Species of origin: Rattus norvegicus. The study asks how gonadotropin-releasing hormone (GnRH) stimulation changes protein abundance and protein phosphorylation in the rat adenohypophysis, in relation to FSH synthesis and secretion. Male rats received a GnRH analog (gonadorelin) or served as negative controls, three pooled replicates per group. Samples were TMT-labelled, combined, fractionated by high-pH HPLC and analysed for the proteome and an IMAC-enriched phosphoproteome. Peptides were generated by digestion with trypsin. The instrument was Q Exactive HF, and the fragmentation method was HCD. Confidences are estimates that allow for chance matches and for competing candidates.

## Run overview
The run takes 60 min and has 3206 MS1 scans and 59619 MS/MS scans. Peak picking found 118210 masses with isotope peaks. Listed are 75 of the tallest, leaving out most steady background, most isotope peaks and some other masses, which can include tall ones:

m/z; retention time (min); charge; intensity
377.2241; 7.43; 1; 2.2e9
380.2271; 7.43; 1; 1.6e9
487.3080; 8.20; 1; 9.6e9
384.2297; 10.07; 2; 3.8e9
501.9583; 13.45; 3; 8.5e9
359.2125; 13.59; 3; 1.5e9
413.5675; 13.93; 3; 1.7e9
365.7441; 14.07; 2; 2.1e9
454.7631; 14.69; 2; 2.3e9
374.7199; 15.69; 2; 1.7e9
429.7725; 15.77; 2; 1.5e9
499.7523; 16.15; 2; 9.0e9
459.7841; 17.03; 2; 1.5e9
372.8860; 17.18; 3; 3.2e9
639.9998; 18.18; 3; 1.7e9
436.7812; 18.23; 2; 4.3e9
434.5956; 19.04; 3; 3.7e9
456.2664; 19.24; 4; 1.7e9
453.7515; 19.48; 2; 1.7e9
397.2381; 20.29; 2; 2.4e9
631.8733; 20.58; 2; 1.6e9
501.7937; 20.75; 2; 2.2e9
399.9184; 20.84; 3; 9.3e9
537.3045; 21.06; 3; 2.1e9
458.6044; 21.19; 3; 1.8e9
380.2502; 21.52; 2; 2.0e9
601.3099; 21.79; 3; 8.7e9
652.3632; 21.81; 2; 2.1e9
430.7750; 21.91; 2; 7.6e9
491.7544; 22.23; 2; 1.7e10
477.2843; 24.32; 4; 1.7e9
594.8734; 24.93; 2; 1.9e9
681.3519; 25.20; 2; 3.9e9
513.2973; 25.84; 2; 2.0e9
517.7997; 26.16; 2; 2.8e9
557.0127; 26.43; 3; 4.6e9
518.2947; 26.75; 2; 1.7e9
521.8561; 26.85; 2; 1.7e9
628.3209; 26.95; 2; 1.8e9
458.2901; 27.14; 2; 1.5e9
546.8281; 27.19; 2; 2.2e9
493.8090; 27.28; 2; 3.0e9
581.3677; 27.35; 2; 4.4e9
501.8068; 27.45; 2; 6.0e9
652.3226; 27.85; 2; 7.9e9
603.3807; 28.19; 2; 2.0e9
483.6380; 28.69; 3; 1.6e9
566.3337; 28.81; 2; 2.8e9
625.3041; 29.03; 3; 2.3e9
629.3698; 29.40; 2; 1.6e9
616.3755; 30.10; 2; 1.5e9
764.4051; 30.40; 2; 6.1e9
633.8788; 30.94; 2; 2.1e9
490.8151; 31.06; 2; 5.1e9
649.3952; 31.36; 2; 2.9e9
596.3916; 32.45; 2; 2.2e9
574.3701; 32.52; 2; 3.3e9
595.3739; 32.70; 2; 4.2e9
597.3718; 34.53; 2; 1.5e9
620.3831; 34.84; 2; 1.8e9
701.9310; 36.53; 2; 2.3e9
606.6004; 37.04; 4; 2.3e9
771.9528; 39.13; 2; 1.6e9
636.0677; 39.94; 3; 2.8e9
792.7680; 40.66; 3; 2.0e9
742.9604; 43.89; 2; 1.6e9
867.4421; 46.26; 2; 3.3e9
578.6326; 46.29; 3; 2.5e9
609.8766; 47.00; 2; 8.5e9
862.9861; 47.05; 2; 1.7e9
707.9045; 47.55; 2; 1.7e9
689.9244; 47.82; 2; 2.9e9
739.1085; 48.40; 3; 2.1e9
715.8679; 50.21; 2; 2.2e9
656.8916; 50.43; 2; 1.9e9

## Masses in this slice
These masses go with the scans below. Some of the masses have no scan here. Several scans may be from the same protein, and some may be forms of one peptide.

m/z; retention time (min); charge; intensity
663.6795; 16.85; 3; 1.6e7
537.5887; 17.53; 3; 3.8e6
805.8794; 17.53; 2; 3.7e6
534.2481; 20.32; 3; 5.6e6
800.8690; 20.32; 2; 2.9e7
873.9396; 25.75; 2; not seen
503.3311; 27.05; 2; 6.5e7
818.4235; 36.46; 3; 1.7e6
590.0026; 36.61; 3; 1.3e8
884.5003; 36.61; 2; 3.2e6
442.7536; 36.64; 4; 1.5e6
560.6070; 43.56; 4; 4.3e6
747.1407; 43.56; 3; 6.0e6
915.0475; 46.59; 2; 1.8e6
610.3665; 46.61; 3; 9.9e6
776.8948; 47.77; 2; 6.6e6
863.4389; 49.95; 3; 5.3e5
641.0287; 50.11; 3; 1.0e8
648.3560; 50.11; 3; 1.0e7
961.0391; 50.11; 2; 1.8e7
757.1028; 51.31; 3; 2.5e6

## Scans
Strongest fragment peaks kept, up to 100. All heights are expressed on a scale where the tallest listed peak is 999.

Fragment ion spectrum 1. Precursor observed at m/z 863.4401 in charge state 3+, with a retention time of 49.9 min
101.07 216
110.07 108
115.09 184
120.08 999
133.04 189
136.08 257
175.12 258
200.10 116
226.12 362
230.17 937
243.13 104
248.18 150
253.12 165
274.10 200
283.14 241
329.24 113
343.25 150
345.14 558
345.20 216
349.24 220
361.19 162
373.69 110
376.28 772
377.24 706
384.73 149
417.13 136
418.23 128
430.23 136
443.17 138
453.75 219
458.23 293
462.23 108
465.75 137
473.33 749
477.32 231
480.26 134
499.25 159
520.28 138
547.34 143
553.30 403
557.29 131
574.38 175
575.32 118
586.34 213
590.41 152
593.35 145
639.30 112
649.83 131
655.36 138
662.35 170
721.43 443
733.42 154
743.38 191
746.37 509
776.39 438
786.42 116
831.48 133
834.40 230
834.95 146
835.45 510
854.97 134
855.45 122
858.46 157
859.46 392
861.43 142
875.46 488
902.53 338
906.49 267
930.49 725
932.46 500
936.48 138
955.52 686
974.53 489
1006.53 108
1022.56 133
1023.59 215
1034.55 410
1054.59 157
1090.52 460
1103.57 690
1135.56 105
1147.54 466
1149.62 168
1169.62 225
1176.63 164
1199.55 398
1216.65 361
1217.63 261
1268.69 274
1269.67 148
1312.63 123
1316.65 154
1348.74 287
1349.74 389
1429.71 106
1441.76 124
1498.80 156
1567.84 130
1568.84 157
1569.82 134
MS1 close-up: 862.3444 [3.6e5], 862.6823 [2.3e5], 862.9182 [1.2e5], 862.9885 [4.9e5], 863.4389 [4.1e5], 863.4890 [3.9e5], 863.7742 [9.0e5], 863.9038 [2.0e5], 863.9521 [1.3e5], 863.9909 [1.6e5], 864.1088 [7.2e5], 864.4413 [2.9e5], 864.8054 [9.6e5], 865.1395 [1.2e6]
Explained peaks: 101.07 is imm Q, 133.04 is imm C(cam), 175.12 is y1, 230.17 is tag ion, 283.14 is int. GPQ, 345.20 is b1, 361.19 is y3, 443.17 is int. C[Carbamidomethyl]GPQ, 462.23 is y4, 575.32 is y5, 586.34 is b4, 662.35 is y6, 746.37 is b5, 776.39 is y7, 859.46 is b6, 875.46 is y8, 930.49 is b7, 974.53 is y9, 1090.52 is b8, 1103.57 is y10, 1147.54 is b9, 1216.65 is y11, 1441.76 is y13, 1498.80 is y14
Call: [TMT6plex]-N[Deamidated]GLAC[Carbamidomethyl]LAC[Carbamidomethyl]GPQLEVVNSLTGER
ID confidence: 0.99

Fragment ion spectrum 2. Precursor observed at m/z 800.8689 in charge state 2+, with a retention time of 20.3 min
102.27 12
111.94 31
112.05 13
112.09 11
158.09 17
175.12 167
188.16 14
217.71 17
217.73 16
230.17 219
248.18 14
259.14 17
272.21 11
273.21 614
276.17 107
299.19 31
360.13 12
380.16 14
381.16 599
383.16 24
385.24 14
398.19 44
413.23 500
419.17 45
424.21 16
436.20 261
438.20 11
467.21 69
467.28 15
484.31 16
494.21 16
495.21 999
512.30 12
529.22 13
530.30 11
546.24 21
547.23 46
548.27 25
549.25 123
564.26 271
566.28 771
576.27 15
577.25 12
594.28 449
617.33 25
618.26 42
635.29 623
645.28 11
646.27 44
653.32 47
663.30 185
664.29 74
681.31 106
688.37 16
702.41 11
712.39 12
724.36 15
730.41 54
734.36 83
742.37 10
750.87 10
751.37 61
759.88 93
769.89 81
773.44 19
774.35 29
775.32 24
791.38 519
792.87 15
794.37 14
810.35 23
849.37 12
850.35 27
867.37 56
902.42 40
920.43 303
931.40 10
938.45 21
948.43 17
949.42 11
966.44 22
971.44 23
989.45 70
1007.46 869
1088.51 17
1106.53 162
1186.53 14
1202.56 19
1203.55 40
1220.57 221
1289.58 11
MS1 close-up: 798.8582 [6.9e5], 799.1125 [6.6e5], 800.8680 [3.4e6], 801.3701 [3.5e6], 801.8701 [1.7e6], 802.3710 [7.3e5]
Explained peaks: 112.09 is imm R-NH3, 158.09 is y1-NH3, 175.12 is y1, 230.17 is tag ion, 259.14 is y2-NH3, 276.17 is y2, 360.13 is int. AQC[Carbamidomethyl], 381.16 is b1, 419.17 is y3-NH3, 436.20 is y3, 467.21 is a2, 495.21 is b2, 546.24 is y4-H2O, 547.23 is y4-NH3, 564.26 is y4, 566.28 is a3, 576.27 is b3-H2O, 577.25 is b3-NH3, 594.28 is b3, 618.26 is y5-NH3, 635.29 is y5, 653.32 is a4, 663.30 is b4-H2O, 681.31 is b4, 734.36 is y6, 791.38 is y7, 810.35 is b5, 849.37 is b6-H2O, 850.35 is b6-NH3, 867.37 is b6, 902.42 is y8-H2O, 920.43 is y8, 938.45 is a7, 948.43 is b7-H2O, 949.42 is b7-NH3, 966.44 is b7, 989.45 is y9-H2O, 1007.46 is y9, 1088.51 is y10-H2O, 1106.53 is y10, 1202.56 is y11-H2O, 1203.55 is y11-NH3, 1220.57 is y11
Call: [TMT6plex]-C[Trioxidation]NVSEGVAQC[Carbamidomethyl]TR
ID confidence: 0.90

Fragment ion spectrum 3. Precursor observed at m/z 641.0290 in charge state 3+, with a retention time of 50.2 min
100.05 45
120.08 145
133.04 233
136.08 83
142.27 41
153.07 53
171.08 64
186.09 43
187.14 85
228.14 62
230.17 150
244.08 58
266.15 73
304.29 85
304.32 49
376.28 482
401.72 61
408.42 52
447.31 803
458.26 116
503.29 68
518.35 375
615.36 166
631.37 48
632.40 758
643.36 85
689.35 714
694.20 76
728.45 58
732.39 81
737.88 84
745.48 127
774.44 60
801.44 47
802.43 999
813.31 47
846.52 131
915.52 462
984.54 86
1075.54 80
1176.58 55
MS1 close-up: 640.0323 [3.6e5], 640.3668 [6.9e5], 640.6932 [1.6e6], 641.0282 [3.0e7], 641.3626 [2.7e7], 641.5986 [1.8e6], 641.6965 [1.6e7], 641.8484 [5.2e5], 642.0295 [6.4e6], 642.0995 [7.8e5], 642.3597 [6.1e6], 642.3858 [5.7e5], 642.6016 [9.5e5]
Explained peaks: 133.04 is imm C(cam), 186.09 is int. NA, 228.14 is int. LN, 230.17 is tag ion, 376.28 is y1, 447.31 is y2, 503.29 is b2, 518.35 is y3, 615.36 is y4-NH3, 632.40 is y4, 689.35 is b4, 728.45 is y5-NH3, 745.48 is y5, 774.44 is a5, 802.43 is b5, 846.52 is y6, 915.52 is b6
Call: [TMT6plex]-C[Carbamidomethyl]LGELIC[Carbamidomethyl]TLNAAK[TMT6plex]
ID confidence: 0.99

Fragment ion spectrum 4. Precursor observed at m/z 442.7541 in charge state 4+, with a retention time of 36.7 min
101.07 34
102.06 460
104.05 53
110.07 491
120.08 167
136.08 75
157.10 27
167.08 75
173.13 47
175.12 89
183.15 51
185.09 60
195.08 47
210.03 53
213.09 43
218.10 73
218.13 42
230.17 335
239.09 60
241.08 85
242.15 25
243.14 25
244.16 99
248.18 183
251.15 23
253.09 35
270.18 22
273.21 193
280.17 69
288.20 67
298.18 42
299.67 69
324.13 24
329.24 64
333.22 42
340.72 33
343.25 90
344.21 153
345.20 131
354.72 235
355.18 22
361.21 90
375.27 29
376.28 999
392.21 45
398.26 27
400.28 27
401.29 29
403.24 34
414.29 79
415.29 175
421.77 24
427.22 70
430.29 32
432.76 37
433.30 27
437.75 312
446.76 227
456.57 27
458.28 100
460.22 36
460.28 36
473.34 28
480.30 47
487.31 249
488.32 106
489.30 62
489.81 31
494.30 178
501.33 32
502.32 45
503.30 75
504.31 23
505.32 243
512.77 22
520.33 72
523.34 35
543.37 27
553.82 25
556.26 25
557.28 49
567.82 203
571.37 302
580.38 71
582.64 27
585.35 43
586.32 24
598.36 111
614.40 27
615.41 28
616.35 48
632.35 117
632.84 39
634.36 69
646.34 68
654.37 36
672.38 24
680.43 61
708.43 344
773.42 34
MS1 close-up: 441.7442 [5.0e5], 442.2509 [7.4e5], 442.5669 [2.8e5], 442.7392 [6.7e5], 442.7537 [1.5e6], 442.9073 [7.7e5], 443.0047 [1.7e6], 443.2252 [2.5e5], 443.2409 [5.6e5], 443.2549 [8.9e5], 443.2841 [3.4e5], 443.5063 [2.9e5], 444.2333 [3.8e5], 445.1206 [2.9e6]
Explained peaks: 102.06 is imm E, 110.07 is imm H, 157.10 is int. PS-CO, 167.08 is int. PS-H2O, 185.09 is int. PS, 230.17 is tag ion, 243.14 is int. LE, 244.16 is y2-H2O²⁺, 251.15 is int. LH, 280.17 is int. PSL-H2O, 298.18 is int. PSL, 345.20 is b1, 354.72 is b4²⁺, 376.28 is y1, 403.24 is b5²⁺, 427.22 is int. PSLE, 430.29 is a2, 437.75 is b6-H2O²⁺, 446.76 is b6²⁺, 458.28 is b2, 487.31 is y2-H2O, 494.30 is b7-H2O²⁺, 503.30 is b7²⁺, 505.32 is y2, 543.37 is a3, 556.26 is int. PSLEE, 567.82 is b8²⁺, 571.37 is b3, 616.35 is y3-H2O, 634.36 is y3, 680.43 is a4, 708.43 is b4
Call: [TMT6plex]-DLLHPSLEEEK[TMT6plex]
ID confidence: 0.99

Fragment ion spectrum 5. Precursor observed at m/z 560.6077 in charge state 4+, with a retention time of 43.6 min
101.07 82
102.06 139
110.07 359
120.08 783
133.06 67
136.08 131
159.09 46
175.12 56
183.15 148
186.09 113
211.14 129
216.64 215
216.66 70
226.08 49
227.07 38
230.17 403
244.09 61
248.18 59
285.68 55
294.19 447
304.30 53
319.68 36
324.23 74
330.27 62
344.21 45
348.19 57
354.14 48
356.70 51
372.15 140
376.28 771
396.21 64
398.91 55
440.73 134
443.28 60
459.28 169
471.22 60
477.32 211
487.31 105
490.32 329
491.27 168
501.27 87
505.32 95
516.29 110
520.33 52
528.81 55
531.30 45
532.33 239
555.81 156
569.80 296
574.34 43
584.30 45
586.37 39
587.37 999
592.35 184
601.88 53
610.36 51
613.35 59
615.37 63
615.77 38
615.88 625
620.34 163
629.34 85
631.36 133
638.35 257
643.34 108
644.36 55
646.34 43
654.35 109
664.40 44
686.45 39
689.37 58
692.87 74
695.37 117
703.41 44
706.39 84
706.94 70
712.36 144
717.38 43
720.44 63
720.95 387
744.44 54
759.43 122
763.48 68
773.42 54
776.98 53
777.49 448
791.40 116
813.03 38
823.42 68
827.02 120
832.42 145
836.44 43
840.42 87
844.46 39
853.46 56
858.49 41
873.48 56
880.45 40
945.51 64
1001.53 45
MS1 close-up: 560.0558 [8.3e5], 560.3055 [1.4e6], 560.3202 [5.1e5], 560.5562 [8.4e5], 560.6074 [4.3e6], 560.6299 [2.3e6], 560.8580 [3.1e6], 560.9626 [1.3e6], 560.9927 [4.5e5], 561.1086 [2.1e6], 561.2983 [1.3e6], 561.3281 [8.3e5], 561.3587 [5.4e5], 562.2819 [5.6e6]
Explained peaks: 102.06 is imm E, 230.17 is tag ion, 285.68 is y3-NH3²⁺, 294.19 is y3²⁺, 324.23 is int. PIL, 344.21 is b1, 376.28 is y1, 443.28 is b2, 490.32 is y2, 587.37 is y3, 613.35 is b4-H2O, 615.88 is b7²⁺, 631.36 is b4, 664.40 is b8²⁺, 686.45 is y4, 720.95 is b9²⁺, 744.44 is b5, 777.49 is b10²⁺, 827.02 is b11²⁺, 873.48 is b6
Call: [TMT6plex]-NVSTLEK[TMT6plex]PILVPNK[TMT6plex]
ID confidence: 0.99
Probably co-isolated: [TMT6plex]-FYNHPLHFVFNDTK[TMT6plex] (4+, m/z 560.05): 477.32 is y2, 592.35 is y3, 654.35 is b3, 706.39 is y4, 791.40 is b4, 853.46 is y5

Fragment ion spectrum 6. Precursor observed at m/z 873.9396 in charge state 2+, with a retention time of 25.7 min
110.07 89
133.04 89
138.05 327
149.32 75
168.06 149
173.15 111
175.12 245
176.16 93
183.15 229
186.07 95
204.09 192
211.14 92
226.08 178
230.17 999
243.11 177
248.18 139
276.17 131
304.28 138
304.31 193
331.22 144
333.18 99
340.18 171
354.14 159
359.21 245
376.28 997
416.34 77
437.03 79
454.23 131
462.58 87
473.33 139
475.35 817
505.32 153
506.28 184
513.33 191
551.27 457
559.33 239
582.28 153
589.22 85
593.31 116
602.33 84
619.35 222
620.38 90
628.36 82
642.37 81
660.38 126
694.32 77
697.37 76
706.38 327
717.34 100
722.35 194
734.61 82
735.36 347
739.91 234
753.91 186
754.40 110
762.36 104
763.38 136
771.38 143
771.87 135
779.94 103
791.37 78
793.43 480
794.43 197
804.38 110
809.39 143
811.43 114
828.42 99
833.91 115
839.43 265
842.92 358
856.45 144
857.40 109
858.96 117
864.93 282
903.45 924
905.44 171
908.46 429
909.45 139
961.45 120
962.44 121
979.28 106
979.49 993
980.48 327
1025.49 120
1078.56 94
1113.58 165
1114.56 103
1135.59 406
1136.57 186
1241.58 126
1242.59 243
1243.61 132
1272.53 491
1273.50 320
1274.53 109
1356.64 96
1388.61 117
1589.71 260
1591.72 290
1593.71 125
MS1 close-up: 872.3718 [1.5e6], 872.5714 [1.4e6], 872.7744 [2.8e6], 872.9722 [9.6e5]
Explained peaks: 133.04 is imm C(cam), 230.17 is tag ion, 331.22 is a1, 359.21 is b1, 376.28 is y1, 475.35 is y2, 506.28 is b2, 593.31 is b3, 660.38 is y4-NH3, 722.35 is b4, 791.37 is b5-H2O, 809.39 is b5, 864.93 is parent-H2O²⁺, 1025.49 is y7, 1241.58 is y9, 1272.53 is b9
Call: [TMT6plex]-EFSESTC[Carbamidomethyl]SDVK[TMT6plex]
ID confidence: 0.99

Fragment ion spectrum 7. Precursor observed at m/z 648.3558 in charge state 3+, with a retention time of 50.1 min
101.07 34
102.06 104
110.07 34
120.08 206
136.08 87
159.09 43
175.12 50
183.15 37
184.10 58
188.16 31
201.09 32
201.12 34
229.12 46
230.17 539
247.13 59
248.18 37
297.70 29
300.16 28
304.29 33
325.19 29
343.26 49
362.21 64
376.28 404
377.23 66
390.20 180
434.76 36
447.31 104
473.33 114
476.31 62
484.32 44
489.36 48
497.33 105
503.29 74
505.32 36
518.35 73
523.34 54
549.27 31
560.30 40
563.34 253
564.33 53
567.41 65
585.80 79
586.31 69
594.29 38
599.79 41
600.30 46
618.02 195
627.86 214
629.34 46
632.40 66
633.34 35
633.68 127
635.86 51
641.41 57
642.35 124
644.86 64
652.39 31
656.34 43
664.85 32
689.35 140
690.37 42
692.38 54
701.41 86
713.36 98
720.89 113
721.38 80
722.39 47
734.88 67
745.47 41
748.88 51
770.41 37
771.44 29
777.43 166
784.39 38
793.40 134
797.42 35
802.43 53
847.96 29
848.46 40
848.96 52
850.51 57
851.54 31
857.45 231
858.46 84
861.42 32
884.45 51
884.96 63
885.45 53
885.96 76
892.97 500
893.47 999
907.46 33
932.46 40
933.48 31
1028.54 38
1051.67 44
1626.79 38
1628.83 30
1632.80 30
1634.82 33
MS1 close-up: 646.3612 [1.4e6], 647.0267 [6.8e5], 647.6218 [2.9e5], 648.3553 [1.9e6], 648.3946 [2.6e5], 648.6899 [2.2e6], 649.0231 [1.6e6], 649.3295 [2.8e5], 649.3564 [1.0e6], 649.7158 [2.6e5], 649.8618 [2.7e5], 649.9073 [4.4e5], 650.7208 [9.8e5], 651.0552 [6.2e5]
Explained peaks: none made
Call: not identified

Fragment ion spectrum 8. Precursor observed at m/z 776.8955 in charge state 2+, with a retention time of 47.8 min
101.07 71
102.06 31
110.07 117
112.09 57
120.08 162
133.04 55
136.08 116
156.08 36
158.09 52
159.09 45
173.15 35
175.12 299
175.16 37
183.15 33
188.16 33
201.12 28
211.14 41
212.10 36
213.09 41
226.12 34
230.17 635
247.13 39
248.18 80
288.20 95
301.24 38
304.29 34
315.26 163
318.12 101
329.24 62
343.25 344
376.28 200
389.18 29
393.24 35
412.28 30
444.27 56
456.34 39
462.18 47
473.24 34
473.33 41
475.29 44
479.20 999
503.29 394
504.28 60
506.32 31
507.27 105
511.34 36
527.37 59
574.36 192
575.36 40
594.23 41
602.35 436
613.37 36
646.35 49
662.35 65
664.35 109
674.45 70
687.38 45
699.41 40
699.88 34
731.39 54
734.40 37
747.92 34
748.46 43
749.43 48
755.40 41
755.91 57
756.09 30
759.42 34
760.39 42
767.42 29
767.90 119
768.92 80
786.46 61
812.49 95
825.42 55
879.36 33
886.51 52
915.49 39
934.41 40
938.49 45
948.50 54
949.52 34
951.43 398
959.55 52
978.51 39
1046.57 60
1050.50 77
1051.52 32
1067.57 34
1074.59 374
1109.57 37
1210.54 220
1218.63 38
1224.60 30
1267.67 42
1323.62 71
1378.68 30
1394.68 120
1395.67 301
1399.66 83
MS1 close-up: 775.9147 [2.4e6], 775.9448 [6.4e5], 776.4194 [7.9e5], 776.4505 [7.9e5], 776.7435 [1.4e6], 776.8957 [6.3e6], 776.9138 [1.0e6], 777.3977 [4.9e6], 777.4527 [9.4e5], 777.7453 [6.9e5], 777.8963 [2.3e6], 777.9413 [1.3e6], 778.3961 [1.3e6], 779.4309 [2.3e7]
Explained peaks: 112.09 is imm R-NH3, 120.08 is imm F, 133.04 is imm C(cam), 158.09 is y1-NH3, 175.12 is y1, 183.15 is int. PL-CO, 211.14 is int. PL, 230.17 is tag ion, 315.26 is a1, 318.12 is y2-NH3, 343.25 is b1, 462.18 is y4-NH3, 473.24 is int. PLFD, 475.29 is a2, 479.20 is y4, 503.29 is b2, 574.36 is a3, 594.23 is y5, 602.35 is b3, 699.41 is b4, 812.49 is b5, 934.41 is y8-NH3, 951.43 is y8, 1050.50 is y9, 1074.59 is b7, 1210.54 is y10, 1378.68 is b10
Call: [TMT6plex]-LC[Carbamidomethyl]VPLFDGSC[Carbamidomethyl]R
ID confidence: 0.99

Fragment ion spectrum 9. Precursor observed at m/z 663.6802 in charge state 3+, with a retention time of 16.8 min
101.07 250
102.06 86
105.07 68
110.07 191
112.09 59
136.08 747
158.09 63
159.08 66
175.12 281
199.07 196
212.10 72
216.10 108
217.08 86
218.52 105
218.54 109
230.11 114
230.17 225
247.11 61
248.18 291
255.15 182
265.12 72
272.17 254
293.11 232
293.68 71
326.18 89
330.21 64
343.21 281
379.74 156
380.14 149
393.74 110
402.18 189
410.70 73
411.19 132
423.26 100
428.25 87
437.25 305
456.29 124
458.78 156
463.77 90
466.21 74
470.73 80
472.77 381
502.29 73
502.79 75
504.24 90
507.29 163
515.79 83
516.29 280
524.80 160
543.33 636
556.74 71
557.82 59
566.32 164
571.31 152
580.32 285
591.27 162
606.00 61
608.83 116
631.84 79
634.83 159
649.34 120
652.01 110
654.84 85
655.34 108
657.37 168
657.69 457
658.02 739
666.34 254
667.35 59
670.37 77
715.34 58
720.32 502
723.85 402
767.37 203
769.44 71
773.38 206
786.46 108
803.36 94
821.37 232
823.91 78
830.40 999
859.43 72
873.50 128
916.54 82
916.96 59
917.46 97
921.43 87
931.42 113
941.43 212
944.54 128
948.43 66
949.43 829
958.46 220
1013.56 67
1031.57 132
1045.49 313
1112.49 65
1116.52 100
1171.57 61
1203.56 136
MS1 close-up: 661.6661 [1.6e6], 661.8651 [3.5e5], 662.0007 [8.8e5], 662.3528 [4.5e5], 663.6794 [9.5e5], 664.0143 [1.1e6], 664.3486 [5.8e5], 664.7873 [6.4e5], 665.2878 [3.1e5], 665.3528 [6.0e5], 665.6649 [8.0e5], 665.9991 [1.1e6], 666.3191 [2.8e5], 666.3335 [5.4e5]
Explained peaks: 101.07 is imm Q, 102.06 is imm E, 112.09 is imm R-NH3, 158.09 is y1-NH3, 159.08 is int. SA, 175.12 is y1, 216.10 is int. SQ, 230.17 is tag ion, 255.15 is y2-NH3, 272.17 is y2, 293.68 is b3²⁺, 326.18 is y3-NH3, 343.21 is y3, 393.74 is b5²⁺, 428.25 is b6-H2O²⁺, 437.25 is b6²⁺, 456.29 is y4, 463.77 is b7-H2O²⁺, 470.73 is y9-H2O²⁺, 472.77 is b7²⁺, 507.29 is b8-H2O²⁺, 516.29 is b8²⁺, 543.33 is y5, 571.31 is b9-H2O²⁺, 580.32 is b9²⁺, 608.83 is b10²⁺, 666.34 is b11²⁺, 670.37 is b4-NH3, 715.34 is b12-NH3²⁺, 723.85 is b12²⁺, 767.37 is b13²⁺, 769.44 is b5-NH3, 773.38 is y7, 786.46 is b5, 823.91 is b14²⁺, 830.40 is y8, 859.43 is b15²⁺, 873.50 is b6, 916.54 is a7, 941.43 is y9-NH3, 944.54 is b7, 958.46 is y9, 1013.56 is b8-H2O, 1031.57 is b8, 1045.49 is y10, 1116.52 is y11, 1203.56 is y12
Call: [TMT6plex]-RAETVSASQGDDSIAPR
ID confidence: 0.99

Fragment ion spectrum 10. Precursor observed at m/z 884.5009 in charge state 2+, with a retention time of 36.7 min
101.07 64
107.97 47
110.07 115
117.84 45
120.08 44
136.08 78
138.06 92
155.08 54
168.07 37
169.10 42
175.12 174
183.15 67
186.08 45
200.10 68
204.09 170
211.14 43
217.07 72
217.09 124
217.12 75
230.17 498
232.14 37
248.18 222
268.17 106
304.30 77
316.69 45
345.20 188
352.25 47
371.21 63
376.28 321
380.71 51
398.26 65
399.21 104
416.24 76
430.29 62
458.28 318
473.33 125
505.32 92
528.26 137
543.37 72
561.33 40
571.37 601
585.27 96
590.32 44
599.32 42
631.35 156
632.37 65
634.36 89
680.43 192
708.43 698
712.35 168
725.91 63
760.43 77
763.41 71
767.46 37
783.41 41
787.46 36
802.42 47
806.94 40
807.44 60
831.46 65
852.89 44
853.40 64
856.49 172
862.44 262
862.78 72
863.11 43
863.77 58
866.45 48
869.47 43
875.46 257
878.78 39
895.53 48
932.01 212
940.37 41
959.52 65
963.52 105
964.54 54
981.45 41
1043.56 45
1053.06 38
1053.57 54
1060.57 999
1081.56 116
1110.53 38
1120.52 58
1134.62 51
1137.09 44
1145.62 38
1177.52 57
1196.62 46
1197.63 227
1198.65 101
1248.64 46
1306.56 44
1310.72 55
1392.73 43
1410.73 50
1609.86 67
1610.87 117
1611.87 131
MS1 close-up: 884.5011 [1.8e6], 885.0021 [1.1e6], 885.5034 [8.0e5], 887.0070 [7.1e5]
The same neutral mass as scan 4, at another charge and at about the same time. Shared peaks include scan 4's b1, b2, b3, b4, y1, y2 and y3.
Explained peaks: 110.07 is imm H, 230.17 is tag ion, 345.20 is b1, 376.28 is y1, 430.29 is a2, 458.28 is b2, 505.32 is y2, 543.37 is a3, 571.37 is b3, 590.32 is y8-H2O²⁺, 599.32 is y8²⁺, 634.36 is y3, 680.43 is a4, 708.43 is b4, 763.41 is y4, 963.52 is y6, 1043.56 is y7-NH3, 1060.57 is y7, 1197.63 is y8, 1310.72 is y9, 1392.73 is b10
Call: [TMT6plex]-DLLHPSLEEEK[TMT6plex]
ID confidence: 0.99

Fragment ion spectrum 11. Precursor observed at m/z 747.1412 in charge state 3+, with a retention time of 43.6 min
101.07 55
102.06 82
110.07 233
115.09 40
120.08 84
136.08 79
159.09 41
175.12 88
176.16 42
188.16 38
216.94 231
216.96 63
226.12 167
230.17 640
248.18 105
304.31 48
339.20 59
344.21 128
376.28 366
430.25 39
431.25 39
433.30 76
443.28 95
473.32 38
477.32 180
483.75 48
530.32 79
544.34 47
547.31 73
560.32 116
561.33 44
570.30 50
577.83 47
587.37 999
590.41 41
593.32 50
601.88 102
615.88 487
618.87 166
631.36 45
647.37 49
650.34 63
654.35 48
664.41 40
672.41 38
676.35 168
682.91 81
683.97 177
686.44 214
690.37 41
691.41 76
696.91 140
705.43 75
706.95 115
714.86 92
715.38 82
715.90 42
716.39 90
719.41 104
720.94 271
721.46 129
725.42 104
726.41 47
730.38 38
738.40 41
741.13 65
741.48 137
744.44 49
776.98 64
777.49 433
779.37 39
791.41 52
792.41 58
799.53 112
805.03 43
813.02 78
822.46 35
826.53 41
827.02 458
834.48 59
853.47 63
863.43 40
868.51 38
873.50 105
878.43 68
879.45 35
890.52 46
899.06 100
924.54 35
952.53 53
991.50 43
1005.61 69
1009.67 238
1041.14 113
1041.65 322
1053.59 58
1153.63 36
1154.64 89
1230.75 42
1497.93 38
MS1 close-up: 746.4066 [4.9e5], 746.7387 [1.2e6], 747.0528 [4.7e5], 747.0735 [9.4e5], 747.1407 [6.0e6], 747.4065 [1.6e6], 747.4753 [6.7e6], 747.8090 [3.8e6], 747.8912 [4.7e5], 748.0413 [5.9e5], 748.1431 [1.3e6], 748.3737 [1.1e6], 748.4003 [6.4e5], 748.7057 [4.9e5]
The same neutral mass as scan 5, at another charge and at about the same time. Shared peaks include that scan's b7²⁺, b8²⁺, b9²⁺, b10²⁺, b11²⁺, y1, y3 and y4.
Explained peaks: 102.06 is imm E, 230.17 is tag ion, 344.21 is b1, 376.28 is y1, 443.28 is b2, 530.32 is b3, 587.37 is y3, 615.88 is b7²⁺, 631.36 is b4, 664.41 is b8²⁺, 683.97 is y8²⁺, 686.44 is y4, 720.94 is b9²⁺, 741.13 is parent-H2O³⁺, 741.48 is parent-NH3³⁺, 744.44 is b5, 777.49 is b10²⁺, 799.53 is y5, 805.03 is y10²⁺, 827.02 is b11²⁺, 873.50 is b6, 899.06 is y12²⁺, 1009.67 is y7, 1230.75 is b7
Call: [TMT6plex]-NVSTLEK[TMT6plex]PILVPNK[TMT6plex]
ID confidence: 0.99
Probably co-isolated: [TMT6plex]-FYNHPLHFVFNDTK[TMT6plex] (3+, m/z 746.40): 477.32 is y2, 654.35 is b3, 791.41 is b4, 853.47 is y5, 952.53 is y6

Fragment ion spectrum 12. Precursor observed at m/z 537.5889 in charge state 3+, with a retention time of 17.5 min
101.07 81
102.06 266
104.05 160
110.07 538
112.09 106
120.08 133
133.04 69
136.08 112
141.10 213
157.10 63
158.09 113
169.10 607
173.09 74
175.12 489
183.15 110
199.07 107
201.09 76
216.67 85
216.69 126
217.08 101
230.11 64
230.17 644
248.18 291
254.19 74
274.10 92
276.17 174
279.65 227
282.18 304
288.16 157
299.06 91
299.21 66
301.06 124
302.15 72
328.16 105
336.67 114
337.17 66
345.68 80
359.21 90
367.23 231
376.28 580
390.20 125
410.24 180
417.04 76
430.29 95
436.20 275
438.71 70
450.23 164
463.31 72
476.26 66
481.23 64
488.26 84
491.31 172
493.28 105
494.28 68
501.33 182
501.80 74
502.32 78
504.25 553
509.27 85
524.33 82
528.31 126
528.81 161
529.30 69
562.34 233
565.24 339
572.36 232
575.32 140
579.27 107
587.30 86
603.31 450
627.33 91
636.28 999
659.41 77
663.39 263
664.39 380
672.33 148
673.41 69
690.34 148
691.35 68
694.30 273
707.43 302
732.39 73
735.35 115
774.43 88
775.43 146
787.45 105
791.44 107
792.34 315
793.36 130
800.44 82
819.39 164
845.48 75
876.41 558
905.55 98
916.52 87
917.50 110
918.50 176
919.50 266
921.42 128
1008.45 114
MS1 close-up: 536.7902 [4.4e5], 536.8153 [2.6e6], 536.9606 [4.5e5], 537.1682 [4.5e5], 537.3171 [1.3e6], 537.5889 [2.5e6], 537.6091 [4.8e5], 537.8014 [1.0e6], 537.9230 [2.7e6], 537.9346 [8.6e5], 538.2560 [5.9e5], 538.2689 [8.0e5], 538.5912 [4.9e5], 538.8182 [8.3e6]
Against scan 2, this peptide measures about 10.02 Da heavier. Shared peaks include that scan's y1, y2 and y3.
Explained peaks: 102.06 is imm E, 112.09 is imm R-NH3, 133.04 is imm C(cam), 158.09 is y1-NH3, 175.12 is y1, 230.17 is tag ion, 274.10 is int. SEG, 276.17 is y2, 390.20 is b1, 436.20 is y3, 476.26 is a2, 504.25 is b2, 565.24 is y4, 575.32 is a3, 603.31 is b3, 636.28 is y5, 672.33 is b4-H2O, 735.35 is y6, 819.39 is b5, 876.41 is b6, 921.42 is y8, 1008.45 is y9
Call: [TMT6plex]-C[Carbamidomethyl]NVSEGVAQ[Deamidated]C[Carbamidomethyl]TR
ID confidence: 0.99

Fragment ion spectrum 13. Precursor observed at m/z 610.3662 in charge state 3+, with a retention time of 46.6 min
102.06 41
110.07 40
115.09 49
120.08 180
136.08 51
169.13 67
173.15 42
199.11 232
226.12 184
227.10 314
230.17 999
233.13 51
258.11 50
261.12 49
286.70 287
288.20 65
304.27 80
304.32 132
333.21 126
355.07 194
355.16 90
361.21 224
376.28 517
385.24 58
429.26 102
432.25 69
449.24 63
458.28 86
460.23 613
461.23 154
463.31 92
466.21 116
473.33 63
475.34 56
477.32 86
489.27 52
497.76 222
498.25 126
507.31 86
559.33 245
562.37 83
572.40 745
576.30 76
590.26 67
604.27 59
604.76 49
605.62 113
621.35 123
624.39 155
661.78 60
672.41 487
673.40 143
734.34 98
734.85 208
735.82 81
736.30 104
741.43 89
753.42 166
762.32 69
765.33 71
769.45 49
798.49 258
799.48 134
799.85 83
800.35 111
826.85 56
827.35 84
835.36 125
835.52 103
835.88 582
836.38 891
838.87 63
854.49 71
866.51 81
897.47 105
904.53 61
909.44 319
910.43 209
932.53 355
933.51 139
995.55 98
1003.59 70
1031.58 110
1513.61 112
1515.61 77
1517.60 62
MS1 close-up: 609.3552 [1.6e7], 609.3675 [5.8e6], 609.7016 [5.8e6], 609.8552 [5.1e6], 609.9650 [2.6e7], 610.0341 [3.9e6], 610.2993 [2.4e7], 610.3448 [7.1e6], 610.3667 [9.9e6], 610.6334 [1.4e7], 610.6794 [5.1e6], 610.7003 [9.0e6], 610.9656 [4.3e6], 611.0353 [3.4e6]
Explained peaks: 102.06 is imm E, 136.08 is imm Y, 230.17 is tag ion, 286.70 is y3²⁺, 376.28 is y1, 458.28 is b2, 475.34 is y2, 559.33 is b3, 572.40 is y3, 672.41 is b4, 769.45 is b5, 798.49 is y5, 904.53 is a6, 932.53 is b6, 1031.58 is b7
Call: [TMT6plex]-VETLPYVPEPVK[TMT6plex]
ID confidence: 0.99

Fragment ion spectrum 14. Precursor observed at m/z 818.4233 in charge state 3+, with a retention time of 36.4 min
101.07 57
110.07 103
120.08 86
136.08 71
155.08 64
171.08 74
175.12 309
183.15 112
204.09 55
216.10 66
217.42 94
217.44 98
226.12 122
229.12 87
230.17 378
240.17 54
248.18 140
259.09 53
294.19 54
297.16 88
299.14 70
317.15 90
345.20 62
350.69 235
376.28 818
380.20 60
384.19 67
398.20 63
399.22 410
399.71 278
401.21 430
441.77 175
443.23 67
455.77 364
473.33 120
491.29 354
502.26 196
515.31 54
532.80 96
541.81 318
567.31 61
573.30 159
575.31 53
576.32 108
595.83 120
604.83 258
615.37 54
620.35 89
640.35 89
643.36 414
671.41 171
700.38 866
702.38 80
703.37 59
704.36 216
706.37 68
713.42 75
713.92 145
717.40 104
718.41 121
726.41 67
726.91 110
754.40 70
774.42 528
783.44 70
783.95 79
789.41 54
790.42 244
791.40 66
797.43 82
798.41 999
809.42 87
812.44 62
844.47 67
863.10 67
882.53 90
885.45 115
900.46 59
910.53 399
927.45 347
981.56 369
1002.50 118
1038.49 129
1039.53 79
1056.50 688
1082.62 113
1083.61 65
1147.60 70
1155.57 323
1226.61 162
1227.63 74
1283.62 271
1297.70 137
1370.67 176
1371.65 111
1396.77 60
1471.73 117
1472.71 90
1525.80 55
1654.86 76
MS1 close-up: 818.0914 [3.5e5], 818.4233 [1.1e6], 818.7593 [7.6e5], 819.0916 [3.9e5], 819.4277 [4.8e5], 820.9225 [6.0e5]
Explained peaks: 101.07 is imm Q, 155.08 is int. GP, 175.12 is y1, 216.10 is int. SGA, 226.12 is int. PQ, 229.12 is int. VE, 230.17 is tag ion, 259.09 is int. EE, 297.16 is int. PQA, 317.15 is int. ATSG, 345.20 is b1, 384.19 is y3-NH3, 398.20 is int. PQAT, 401.21 is y3, 502.26 is y4, 515.31 is b3, 573.30 is y5, 615.37 is a4, 643.36 is b4, 700.38 is b5, 797.43 is b6, 798.41 is y7, 882.53 is a7, 910.53 is b7, 927.45 is y8, 981.56 is b8, 1038.49 is y9-H2O, 1056.50 is y9, 1082.62 is b9, 1155.57 is y10, 1226.61 is y11, 1283.62 is y12, 1297.70 is b12, 1396.77 is b13, 1525.80 is b14, 1654.86 is b15
Call: [TMT6plex]-DLGQGPLATSGAVEEPQATPER isolated at M+1
ID confidence: 0.99

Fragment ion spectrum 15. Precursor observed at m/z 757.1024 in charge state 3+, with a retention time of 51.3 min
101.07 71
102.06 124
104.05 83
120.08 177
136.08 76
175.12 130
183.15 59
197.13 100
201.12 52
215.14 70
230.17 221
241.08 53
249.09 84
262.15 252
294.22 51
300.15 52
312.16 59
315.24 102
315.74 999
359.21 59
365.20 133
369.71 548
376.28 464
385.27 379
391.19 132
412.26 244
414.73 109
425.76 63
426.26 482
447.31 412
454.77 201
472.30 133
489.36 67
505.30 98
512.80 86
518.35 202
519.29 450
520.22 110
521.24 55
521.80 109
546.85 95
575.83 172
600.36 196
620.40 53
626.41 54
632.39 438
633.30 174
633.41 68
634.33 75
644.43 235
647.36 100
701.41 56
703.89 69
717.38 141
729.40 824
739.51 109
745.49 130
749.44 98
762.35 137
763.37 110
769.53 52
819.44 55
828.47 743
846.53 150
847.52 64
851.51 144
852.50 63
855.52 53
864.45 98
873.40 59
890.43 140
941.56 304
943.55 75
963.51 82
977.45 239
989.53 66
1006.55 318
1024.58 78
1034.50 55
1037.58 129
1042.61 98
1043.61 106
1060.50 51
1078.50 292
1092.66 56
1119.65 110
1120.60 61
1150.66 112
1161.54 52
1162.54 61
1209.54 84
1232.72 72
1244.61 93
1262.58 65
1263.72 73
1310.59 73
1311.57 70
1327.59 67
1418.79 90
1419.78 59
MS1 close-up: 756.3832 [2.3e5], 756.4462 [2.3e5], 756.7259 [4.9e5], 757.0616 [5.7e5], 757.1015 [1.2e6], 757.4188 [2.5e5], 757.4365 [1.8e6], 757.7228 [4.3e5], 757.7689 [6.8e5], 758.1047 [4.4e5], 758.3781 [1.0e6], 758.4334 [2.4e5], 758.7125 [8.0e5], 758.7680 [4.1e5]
Against scan 3, the neutral mass is about 348.22 Da heavier. Recurring here: scan 3's y1, y2, y3, y4, y5 and y6. Shifted by that mass: scan 3's b2 to 851.51 (b3 here), b4 to 1037.58 (b5 here), b5 to 1150.66 (b6 here).
Explained peaks: 102.06 is imm E, 230.17 is tag ion, 294.22 is b1²⁺, 300.15 is int. LGE, 369.71 is b2²⁺, 376.28 is y1, 426.26 is b3²⁺, 447.31 is y2, 454.77 is b4²⁺, 518.35 is y3, 519.29 is b5²⁺, 575.83 is b6²⁺, 632.39 is y4, 745.49 is y5, 846.53 is y6, 851.51 is b3, 989.53 is y7-NH3, 1006.55 is y7, 1037.58 is b5, 1150.66 is b6, 1232.72 is y9, 1418.79 is y11
Call: [TMT6plex]-K[TMT6plex]C[Trioxidation]LGELIC[Carbamidomethyl]TLNAAK[TMT6plex]
ID confidence: 0.90

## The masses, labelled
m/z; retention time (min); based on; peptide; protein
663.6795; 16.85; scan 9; [TMT6plex]-RAETVSASQGDDSIAPR; Ahctf1
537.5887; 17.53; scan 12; [TMT6plex]-C[Carbamidomethyl]NVSEGVAQ[Deamidated]C[Carbamidomethyl]TR; Tpi1
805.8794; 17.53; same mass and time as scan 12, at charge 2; [TMT6plex]-C[Carbamidomethyl]NVSEGVAQ[Deamidated]C[Carbamidomethyl]TR; Tpi1
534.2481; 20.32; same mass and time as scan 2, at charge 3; [TMT6plex]-C[Trioxidation]NVSEGVAQC[Carbamidomethyl]TR; Tpi1
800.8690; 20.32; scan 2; [TMT6plex]-C[Trioxidation]NVSEGVAQC[Carbamidomethyl]TR; Tpi1
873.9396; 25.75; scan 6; [TMT6plex]-EFSESTC[Carbamidomethyl]SDVK[TMT6plex]; Ahctf1
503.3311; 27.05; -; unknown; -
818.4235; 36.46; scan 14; [TMT6plex]-DLGQGPLATSGAVEEPQATPER isolated at M+1; Ahctf1
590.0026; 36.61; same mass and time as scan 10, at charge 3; [TMT6plex]-DLLHPSLEEEK[TMT6plex]; Rps27l
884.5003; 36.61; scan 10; [TMT6plex]-DLLHPSLEEEK[TMT6plex]; Rps27l
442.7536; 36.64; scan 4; [TMT6plex]-DLLHPSLEEEK[TMT6plex]; Rps27l
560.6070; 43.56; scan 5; [TMT6plex]-NVSTLEK[TMT6plex]PILVPNK[TMT6plex]; Ahctf1
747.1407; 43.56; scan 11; [TMT6plex]-NVSTLEK[TMT6plex]PILVPNK[TMT6plex]; Ahctf1
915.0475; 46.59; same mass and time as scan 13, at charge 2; [TMT6plex]-VETLPYVPEPVK[TMT6plex]; Ahctf1
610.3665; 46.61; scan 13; [TMT6plex]-VETLPYVPEPVK[TMT6plex]; Ahctf1
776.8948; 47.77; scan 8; [TMT6plex]-LC[Carbamidomethyl]VPLFDGSC[Carbamidomethyl]R; Ahctf1
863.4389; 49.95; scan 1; [TMT6plex]-N[Deamidated]GLAC[Carbamidomethyl]LAC[Carbamidomethyl]GPQLEVVNSLTGER; Ahctf1
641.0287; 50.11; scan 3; [TMT6plex]-C[Carbamidomethyl]LGELIC[Carbamidomethyl]TLNAAK[TMT6plex]; Tpi1
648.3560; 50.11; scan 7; unknown; -
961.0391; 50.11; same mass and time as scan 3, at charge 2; [TMT6plex]-C[Carbamidomethyl]LGELIC[Carbamidomethyl]TLNAAK[TMT6plex]; Tpi1
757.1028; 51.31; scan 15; [TMT6plex]-K[TMT6plex]C[Trioxidation]LGELIC[Carbamidomethyl]TLNAAK[TMT6plex]; Tpi1

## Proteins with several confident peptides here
- Scans 1, 5, 6, 8, 9, 11, 13 and 14: 7 peptides of AT hook containing transcription factor 1 (Ahctf1, A0A0G2K160). These scans cover residues 115-136, 673-683, 1722-1733, 1790-1806, 1843-1853, 1876-1897 and 2071-2084 of its 2312 residues.
- Scans 2, 3, 12 and 15: 3 peptides of Triosephosphate isomerase (Tpi1, P48500). These scans cover residues 20-33 and 195-206 of its 249 residues.